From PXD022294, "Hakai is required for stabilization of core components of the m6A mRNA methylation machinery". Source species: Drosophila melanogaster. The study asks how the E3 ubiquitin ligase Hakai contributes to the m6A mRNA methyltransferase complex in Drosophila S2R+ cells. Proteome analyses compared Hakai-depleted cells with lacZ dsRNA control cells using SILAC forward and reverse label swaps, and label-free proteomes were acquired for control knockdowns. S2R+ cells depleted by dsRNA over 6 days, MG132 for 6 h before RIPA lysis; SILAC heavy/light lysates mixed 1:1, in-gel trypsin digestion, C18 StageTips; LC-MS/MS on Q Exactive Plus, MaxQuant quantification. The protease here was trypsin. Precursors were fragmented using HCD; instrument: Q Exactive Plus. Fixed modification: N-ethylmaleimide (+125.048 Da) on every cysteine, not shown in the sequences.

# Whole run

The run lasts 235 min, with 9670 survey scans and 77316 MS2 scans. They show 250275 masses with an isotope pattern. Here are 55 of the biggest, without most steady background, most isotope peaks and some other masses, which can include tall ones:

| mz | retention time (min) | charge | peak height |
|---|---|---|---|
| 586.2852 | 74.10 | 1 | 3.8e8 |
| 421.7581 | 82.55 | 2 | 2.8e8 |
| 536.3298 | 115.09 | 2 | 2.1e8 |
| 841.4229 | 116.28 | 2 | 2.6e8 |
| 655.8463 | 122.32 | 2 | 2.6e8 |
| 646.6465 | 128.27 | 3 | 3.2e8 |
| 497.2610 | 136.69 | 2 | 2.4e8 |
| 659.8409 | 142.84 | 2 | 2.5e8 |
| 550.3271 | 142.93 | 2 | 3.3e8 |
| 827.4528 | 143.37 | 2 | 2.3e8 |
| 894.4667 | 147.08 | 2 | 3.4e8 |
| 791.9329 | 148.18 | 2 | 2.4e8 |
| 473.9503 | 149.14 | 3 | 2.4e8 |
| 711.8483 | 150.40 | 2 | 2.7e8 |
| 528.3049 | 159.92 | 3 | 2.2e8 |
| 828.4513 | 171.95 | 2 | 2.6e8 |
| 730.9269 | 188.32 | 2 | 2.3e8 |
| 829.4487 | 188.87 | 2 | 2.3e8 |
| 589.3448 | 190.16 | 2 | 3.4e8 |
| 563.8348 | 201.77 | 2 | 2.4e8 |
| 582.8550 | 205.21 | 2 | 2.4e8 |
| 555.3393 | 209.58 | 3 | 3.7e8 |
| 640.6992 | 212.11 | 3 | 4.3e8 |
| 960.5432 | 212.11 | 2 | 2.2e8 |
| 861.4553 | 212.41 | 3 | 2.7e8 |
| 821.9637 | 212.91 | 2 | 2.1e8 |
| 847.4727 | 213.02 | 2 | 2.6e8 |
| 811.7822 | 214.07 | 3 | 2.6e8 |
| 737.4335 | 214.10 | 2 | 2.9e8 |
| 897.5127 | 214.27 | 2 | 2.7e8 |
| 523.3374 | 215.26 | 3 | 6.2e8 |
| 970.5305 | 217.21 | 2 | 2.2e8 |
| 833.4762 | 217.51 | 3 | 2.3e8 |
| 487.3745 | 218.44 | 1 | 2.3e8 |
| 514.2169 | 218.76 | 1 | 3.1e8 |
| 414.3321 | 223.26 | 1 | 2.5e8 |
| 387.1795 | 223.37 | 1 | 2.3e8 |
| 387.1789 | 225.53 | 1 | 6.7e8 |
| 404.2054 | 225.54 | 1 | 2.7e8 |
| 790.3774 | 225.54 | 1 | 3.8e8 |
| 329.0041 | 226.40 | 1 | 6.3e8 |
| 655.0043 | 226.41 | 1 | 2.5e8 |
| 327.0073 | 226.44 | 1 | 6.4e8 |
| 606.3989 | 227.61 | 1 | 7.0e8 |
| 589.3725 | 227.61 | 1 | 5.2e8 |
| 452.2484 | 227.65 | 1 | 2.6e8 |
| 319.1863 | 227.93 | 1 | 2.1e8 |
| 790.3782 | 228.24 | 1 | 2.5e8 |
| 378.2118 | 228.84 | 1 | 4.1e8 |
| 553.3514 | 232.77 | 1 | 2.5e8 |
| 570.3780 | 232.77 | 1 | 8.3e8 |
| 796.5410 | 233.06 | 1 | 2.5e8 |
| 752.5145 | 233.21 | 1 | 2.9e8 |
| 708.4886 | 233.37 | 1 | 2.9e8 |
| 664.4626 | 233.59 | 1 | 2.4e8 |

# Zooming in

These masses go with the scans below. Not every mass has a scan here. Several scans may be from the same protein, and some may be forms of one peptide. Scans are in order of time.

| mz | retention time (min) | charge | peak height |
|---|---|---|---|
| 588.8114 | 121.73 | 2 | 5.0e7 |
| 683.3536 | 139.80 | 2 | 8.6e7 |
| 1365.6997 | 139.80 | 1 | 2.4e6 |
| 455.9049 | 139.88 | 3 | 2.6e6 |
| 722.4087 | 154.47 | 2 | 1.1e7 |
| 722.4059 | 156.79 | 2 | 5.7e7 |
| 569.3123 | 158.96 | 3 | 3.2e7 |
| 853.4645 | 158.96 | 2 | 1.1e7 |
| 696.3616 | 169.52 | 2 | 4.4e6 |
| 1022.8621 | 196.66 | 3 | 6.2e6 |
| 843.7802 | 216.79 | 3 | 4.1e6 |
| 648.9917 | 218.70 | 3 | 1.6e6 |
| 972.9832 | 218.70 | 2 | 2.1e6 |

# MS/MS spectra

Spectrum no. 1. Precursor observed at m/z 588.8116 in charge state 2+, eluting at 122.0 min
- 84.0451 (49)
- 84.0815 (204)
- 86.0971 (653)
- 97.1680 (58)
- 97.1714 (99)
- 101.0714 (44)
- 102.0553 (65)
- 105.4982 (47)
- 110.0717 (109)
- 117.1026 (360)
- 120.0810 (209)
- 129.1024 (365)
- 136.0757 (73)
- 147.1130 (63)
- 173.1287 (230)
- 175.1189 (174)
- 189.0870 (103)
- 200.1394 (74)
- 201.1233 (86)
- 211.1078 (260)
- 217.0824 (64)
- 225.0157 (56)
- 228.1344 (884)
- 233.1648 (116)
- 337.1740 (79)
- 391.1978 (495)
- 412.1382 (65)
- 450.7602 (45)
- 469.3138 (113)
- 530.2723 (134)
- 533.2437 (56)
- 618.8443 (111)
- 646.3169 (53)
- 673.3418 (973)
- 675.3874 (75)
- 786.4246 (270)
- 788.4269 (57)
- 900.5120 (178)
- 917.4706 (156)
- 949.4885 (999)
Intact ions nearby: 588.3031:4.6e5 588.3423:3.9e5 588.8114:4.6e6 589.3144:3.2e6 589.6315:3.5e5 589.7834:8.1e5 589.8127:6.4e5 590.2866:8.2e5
First choice: VQYLPSWQR
Confidence: 98%
Also possible: none found
Fragment assignments: 175.1189 (y1) | 673.3418 (y5) | 337.1740 (y5²⁺) | 786.4246 (y6) | 949.4885 (y7) | 228.1344 (b2) | 391.1978 (b3) | 530.2723 (y8-H2O²⁺) | 211.1078 (b2-NH3) | 200.1394 (a2) | 84.0451 (imm Q-NH3) | 86.0971 (imm L/I) | 101.0714 (imm Q) | 136.0757 (imm Y)

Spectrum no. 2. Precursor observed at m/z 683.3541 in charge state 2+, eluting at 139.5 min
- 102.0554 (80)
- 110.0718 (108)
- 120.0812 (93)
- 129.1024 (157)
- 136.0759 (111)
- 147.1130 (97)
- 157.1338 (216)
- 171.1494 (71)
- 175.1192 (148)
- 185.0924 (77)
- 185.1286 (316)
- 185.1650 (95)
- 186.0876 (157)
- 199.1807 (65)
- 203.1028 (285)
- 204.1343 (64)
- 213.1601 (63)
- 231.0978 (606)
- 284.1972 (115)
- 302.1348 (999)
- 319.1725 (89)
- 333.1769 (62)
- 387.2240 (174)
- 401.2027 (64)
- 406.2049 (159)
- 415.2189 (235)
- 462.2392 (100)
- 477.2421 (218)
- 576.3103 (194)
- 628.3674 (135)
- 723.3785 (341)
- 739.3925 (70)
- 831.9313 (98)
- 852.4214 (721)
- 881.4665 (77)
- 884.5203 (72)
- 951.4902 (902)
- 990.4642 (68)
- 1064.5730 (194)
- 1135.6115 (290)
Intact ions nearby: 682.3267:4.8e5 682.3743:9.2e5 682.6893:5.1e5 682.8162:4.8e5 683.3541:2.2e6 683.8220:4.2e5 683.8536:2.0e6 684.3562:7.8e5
First choice: TEAIVEFVASGSR
Confidence: 99%
Also possible: none found
Fragment assignments: 175.1192 (y1) | 319.1725 (y3) | 406.2049 (y4) | 477.2421 (y5) | 576.3103 (y6) | 723.3785 (y7) | 852.4214 (y8) | 951.4902 (y9) | 1064.5730 (y10) | 1135.6115 (y11) | 231.0978 (b2) | 302.1348 (b3) | 415.2189 (b4) | 203.1028 (a2) | 387.2240 (a4) | 157.1338 (internal AI-CO) | 185.1286 (internal AI) | 185.1650 (internal IV-CO) | 213.1601 (internal IV) | 284.1972 (internal AIV) | 102.0554 (imm E) | 120.0812 (imm F)

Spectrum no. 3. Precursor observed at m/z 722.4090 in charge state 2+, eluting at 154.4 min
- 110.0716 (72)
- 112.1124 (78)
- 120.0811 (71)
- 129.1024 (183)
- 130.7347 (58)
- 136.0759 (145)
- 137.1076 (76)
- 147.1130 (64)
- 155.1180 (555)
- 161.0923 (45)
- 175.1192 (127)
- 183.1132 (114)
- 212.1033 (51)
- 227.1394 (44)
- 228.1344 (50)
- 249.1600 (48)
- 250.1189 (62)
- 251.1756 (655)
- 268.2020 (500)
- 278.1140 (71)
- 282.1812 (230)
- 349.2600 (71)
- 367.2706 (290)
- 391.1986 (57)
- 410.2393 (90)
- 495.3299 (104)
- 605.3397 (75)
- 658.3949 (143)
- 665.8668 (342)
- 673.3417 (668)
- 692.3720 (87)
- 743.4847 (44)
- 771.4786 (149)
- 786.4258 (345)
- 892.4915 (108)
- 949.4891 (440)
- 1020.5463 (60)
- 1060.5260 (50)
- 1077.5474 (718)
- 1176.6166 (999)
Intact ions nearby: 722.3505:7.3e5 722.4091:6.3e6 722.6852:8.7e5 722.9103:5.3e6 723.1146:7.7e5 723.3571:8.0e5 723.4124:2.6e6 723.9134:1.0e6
Against scan 1, this peptide measures about 267.19 Da heavier. Shared peaks include that scan's y1, y5, y6 and y7. Shifted by that mass: scan 1's b2 to 495.3299 (b4 here), b3 to 658.3949 (b5 here).
First choice: [Delta:H(2)C(2)]-IKVQYLPSWQR
Confidence: 70%
Also possible: other - 30%
Fragment assignments: 175.1192 (y1) | 673.3417 (y5) | 786.4258 (y6) | 949.4891 (y7) | 1077.5474 (y8) | 1176.6166 (y9) | 268.2020 (b2) | 367.2706 (b3) | 495.3299 (b4) | 658.3949 (b5) | 771.4786 (b6) | 1060.5260 (y8-NH3) | 251.1756 (b2-NH3) | 349.2600 (b3-H2O) | 112.1124 (a1) | 743.4847 (a6) | 228.1344 (internal VQ) | 391.1986 (internal VQY) | 136.0759 (imm Y)

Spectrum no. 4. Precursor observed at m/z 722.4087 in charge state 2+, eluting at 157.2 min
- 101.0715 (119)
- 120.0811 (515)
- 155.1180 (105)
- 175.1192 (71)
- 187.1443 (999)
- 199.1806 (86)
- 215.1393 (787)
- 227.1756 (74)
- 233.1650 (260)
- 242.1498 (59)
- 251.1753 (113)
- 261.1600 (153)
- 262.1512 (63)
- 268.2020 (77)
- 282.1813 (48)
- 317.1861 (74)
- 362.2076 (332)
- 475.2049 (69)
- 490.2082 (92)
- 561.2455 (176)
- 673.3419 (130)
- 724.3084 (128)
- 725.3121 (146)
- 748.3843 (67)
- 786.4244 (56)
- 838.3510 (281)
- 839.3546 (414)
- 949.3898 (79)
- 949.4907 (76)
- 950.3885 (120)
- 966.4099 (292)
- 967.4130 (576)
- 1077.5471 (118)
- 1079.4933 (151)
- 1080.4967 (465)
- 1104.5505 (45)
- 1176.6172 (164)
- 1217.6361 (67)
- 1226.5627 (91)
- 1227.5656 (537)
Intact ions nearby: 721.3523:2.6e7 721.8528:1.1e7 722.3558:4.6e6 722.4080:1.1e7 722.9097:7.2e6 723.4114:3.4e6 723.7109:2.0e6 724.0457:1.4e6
First choice: unknown

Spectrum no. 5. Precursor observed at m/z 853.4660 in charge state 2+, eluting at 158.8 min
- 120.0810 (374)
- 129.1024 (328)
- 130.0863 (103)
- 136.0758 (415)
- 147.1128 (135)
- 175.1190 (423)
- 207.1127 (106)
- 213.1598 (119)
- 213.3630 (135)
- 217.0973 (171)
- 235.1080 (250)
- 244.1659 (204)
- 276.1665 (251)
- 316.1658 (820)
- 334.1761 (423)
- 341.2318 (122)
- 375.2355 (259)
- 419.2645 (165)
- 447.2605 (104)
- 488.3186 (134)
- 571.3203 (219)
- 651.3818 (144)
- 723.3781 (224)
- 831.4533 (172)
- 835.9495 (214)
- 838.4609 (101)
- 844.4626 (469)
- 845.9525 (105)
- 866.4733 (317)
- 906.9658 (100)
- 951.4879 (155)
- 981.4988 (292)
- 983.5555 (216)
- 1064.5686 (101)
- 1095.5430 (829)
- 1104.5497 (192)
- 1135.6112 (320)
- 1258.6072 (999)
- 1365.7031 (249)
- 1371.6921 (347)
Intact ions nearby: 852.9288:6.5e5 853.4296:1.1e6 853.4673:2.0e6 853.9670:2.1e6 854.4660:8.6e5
Relative to scan 2, this peptide measures about 340.22 Da heavier. The peaks in common include that scan's y1, y7, y9, y10 and y11. Moved by the same mass: that scan's b2 to 571.3203 (b5 here).
First choice: ALRTEAIVEFVASGSR
Confidence: 90%
Also possible: none found
Fragment assignments: 175.1190 (y1) | 723.3781 (y7) | 951.4879 (y9) | 1064.5686 (y10) | 1135.6112 (y11) | 1365.7031 (y13) | 341.2318 (b3) | 571.3203 (b5) | 983.5555 (b9) | 844.4626 (prec-H2O²⁺) | 120.0810 (imm F)

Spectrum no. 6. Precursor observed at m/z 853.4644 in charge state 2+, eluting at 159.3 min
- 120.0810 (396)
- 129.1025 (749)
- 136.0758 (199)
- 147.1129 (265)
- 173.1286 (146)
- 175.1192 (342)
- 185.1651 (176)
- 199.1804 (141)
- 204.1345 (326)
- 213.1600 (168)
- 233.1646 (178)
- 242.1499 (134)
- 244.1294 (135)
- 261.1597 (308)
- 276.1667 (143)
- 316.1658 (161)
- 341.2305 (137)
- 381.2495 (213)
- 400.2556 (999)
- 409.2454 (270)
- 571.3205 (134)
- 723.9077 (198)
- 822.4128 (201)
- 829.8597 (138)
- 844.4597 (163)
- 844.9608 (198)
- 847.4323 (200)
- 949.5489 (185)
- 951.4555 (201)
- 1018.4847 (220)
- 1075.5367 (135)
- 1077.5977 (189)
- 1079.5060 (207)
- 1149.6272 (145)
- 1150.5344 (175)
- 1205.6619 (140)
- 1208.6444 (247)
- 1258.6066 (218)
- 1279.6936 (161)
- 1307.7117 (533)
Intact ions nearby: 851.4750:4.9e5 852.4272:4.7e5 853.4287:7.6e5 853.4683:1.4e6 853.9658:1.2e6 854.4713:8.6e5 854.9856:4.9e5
The same precursor as scan 5 and at about the same time. Recurring here: that scan's b3, b5 and y1.
First choice: ALRTEAIVEFVASGSR
Confidence: 60%
Also possible: other - 40%
Fragment assignments: 175.1192 (y1) | 341.2305 (b3) | 571.3205 (b5) | 844.4597 (prec-H2O²⁺) | 844.9608 (prec-NH3²⁺) | 120.0810 (imm F)
Looks chimeric with: FLLQQALQHEVPVGK (2+), giving 147.1129 (y1) | 204.1345 (y2) | 261.1597 (b2) | 400.2556 (y4) | 1077.5977 (y10) | 1205.6619 (y11) | 1208.6444 (b10) | 1307.7117 (b11)

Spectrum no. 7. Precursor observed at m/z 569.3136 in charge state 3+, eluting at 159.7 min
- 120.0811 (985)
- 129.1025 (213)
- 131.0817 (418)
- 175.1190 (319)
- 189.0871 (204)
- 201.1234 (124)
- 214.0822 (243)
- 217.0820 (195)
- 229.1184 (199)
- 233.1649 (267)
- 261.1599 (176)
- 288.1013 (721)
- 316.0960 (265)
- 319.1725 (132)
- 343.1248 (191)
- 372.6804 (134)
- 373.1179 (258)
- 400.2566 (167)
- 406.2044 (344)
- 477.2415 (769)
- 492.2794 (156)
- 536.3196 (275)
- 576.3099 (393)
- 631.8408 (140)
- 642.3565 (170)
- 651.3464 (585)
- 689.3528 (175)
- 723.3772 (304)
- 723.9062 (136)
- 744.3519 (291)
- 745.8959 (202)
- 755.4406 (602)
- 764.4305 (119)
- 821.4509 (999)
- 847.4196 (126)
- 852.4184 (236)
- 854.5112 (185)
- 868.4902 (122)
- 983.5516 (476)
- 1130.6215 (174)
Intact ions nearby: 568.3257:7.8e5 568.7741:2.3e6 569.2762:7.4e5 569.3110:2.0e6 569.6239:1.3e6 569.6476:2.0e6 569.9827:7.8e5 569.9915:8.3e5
Same neutral mass as scan 5, at another charge. Shared peaks include that scan's b9, y1 and y7.
First choice: ALRTEAIVEFVASGSR
Confidence: 99%
Also possible: none found
Fragment assignments: 175.1190 (y1) | 319.1725 (y3) | 406.2044 (y4) | 477.2415 (y5) | 576.3099 (y6) | 723.3772 (y7) | 852.4184 (y8) | 642.3565 (b6) | 755.4406 (b7) | 854.5112 (b8) | 983.5516 (b9) | 492.2794 (b9²⁺) | 1130.6215 (b10) | 201.1234 (internal VE-CO) | 229.1184 (internal VE) | 120.0811 (imm F)

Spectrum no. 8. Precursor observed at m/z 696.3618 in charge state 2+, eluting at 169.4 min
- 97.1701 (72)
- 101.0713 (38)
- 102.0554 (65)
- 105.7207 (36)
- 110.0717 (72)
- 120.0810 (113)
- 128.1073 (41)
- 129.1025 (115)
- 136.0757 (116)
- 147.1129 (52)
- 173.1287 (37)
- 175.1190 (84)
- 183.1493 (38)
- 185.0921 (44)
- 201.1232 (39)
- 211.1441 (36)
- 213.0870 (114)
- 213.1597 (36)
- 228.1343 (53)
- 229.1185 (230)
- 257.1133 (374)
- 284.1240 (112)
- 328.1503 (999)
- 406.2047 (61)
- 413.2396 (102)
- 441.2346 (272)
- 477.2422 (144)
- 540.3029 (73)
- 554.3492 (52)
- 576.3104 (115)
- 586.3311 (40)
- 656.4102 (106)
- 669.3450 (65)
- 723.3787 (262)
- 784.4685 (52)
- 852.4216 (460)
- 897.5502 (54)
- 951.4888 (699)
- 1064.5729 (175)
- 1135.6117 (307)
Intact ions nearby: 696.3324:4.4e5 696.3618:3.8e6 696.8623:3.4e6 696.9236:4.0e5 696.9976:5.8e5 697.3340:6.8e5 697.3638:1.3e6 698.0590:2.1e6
Against scan 2, this peptide measures about 26.02 Da heavier. The peaks in common include that scan's y4, y5, y6, y7, y8, y9, y10 and y11. Shifted by that mass: scan 2's b2 to 257.1133, b3 to 328.1503, b4 to 441.2346.
First choice: [Delta:H(2)C(2)]-TEAIVEFVASGSR
Confidence: 80%
Also possible: other - 20%
Fragment assignments: 175.1190 (y1) | 406.2047 (y4) | 477.2422 (y5) | 576.3104 (y6) | 723.3787 (y7) | 852.4216 (y8) | 951.4888 (y9) | 1064.5729 (y10) | 1135.6117 (y11) | 257.1133 (b2) | 328.1503 (b3) | 441.2346 (b4) | 540.3029 (b5) | 669.3450 (b6) | 229.1185 (a2) | 413.2396 (a4) | 213.1597 (internal IV) | 102.0554 (imm E) | 120.0810 (imm F)

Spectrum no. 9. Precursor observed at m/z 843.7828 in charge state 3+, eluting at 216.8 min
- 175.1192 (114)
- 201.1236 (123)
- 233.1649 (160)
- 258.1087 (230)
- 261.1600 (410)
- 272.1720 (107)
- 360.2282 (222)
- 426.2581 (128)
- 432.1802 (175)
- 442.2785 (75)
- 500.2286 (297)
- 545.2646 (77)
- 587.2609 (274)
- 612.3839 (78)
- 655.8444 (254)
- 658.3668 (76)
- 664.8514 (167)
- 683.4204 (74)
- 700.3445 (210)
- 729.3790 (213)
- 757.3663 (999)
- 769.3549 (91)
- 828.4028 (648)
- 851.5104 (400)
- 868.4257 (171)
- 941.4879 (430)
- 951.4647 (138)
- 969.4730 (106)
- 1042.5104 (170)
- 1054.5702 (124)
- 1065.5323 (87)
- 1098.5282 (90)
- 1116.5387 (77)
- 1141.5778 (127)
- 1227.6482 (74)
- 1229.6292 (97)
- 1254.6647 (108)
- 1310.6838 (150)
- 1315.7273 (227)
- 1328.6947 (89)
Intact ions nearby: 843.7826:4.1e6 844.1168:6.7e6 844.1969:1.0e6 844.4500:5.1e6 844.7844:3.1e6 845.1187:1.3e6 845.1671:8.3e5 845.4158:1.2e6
First choice: IFVPKDSCLVTFLLAGISCPR
Confidence: 99%
Also possible: none found
Fragment assignments: 175.1192 (y1) | 272.1720 (y2) | 500.2286 (y3) | 587.2609 (y4) | 700.3445 (y5) | 757.3663 (y6) | 828.4028 (y7) | 941.4879 (y8) | 1054.5702 (y9) | 261.1600 (b2) | 360.2282 (b3) | 1227.6482 (b10) | 1328.6947 (b11) | 664.8514 (b11²⁺) | 1310.6838 (b11-H2O) | 655.8444 (b11-H2O²⁺) | 729.3790 (b12-H2O²⁺) | 233.1649 (a2) | 201.1236 (internal VT) | 769.3549 (internal PKDSCL)

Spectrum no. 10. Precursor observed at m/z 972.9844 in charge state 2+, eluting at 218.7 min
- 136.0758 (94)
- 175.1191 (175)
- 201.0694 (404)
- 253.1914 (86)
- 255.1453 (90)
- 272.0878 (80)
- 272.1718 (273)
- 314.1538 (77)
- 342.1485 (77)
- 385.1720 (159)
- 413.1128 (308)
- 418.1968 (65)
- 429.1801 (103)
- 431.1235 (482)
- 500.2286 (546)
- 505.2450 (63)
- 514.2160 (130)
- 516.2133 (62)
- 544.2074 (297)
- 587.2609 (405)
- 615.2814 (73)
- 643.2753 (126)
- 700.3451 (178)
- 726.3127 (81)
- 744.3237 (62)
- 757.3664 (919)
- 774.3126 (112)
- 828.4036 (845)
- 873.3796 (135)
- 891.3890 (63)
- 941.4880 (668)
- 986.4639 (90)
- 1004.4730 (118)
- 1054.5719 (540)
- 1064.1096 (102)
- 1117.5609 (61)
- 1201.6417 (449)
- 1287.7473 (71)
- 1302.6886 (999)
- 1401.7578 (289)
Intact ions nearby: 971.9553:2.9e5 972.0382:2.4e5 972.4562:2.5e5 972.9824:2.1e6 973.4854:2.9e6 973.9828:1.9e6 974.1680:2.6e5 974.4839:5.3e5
Against scan 9, the neutral mass is about 584.37 Da lighter. The peaks in common include that scan's y2, y3, y4, y5, y6, y7, y8 and y9. Moved by the same mass: that scan's b10 to 643.2753 (b5 here), b11 to 744.3237 (b6 here).
First choice: DSCLVTFLLAGISCPR
Confidence: 99%
Also possible: none found
Fragment assignments: 175.1191 (y1) | 272.1718 (y2) | 500.2286 (y3) | 587.2609 (y4) | 700.3451 (y5) | 757.3664 (y6) | 828.4036 (y7) | 941.4880 (y8) | 1054.5719 (y9) | 1201.6417 (y10) | 1302.6886 (y11) | 1401.7578 (y12) | 431.1235 (b3) | 544.2074 (b4) | 643.2753 (b5) | 744.3237 (b6) | 891.3890 (b7) | 1004.4730 (b8) | 1117.5609 (b9) | 255.1453 (y2-NH3) | 413.1128 (b3-H2O) | 726.3127 (b6-H2O) | 873.3796 (b7-H2O) | 986.4639 (b8-H2O) | 516.2133 (a4) | 615.2814 (a5) | 314.1538 (internal CL-CO) | 342.1485 (internal CL) | 429.1801 (internal SCL)

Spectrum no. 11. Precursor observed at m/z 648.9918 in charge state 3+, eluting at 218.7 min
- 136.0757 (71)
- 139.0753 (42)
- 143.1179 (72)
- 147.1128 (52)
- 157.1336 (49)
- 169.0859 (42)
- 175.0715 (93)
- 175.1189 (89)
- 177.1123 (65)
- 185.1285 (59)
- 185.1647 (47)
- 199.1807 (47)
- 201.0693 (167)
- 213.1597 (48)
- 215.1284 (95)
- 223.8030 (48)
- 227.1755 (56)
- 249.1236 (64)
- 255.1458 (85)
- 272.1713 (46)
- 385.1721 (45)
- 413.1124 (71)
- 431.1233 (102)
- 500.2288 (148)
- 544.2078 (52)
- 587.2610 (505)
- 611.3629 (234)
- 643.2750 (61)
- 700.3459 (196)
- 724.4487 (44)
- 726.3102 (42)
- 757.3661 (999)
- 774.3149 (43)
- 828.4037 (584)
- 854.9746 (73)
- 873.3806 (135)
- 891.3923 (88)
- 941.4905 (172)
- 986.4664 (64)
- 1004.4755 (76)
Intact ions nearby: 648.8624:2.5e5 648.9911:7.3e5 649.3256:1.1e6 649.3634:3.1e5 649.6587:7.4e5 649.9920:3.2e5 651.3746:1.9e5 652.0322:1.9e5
Same neutral mass as scan 10, at another charge and at about the same time. Recurring here: that scan's y1, y2, y3, y4, y5, y6, y7 and y8.
First choice: DSCLVTFLLAGISCPR
Confidence: 99%
Also possible: none found
Fragment assignments: 175.1189 (y1) | 272.1713 (y2) | 500.2288 (y3) | 587.2610 (y4) | 700.3459 (y5) | 757.3661 (y6) | 828.4037 (y7) | 941.4905 (y8) | 431.1233 (b3) | 544.2078 (b4) | 643.2750 (b5) | 891.3923 (b7) | 1004.4755 (b8) | 255.1458 (y2-NH3) | 413.1124 (b3-H2O) | 726.3102 (b6-H2O) | 873.3806 (b7-H2O) | 986.4664 (b8-H2O) | 175.0715 (a2) | 157.1336 (internal LA-CO) | 185.1285 (internal LA) | 185.1647 (internal LV-CO) | 199.1807 (internal LL-CO) | 213.1597 (internal LV) | 227.1755 (internal LL) | 249.1236 (internal TF)

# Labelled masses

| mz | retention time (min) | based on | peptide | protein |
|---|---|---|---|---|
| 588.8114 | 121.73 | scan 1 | VQYLPSWQR | Tudor-SN |
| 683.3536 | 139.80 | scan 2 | TEAIVEFVASGSR | Tudor-SN |
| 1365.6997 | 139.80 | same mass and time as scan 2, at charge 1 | TEAIVEFVASGSR | Tudor-SN |
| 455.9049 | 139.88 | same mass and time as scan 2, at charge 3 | TEAIVEFVASGSR | Tudor-SN |
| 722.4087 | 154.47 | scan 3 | [Delta:H(2)C(2)]-IKVQYLPSWQR (uncertain) | Tudor-SN, if the peptide is right |
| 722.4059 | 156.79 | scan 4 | unknown | - |
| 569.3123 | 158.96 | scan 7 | ALRTEAIVEFVASGSR | Tudor-SN |
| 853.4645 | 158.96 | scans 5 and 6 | ALRTEAIVEFVASGSR | Tudor-SN |
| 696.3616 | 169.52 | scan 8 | [Delta:H(2)C(2)]-TEAIVEFVASGSR (uncertain) | Tudor-SN, if the peptide is right |
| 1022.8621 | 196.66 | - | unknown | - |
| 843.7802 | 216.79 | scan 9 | IFVPKDSCLVTFLLAGISCPR | Tudor-SN |
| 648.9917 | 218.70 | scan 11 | DSCLVTFLLAGISCPR | Tudor-SN |
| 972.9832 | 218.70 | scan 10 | DSCLVTFLLAGISCPR | Tudor-SN |

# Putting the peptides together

- Scans 1, 2, 5, 7, 9, 10 and 11: 5 peptides of Staphylococcal nuclease domain-containing protein 1 (Tudor-SN, Q9W0S7). These scans cover residues 525-549 and 552-572 of its 926 residues. Scans 3, 6 and 8 may belong here too.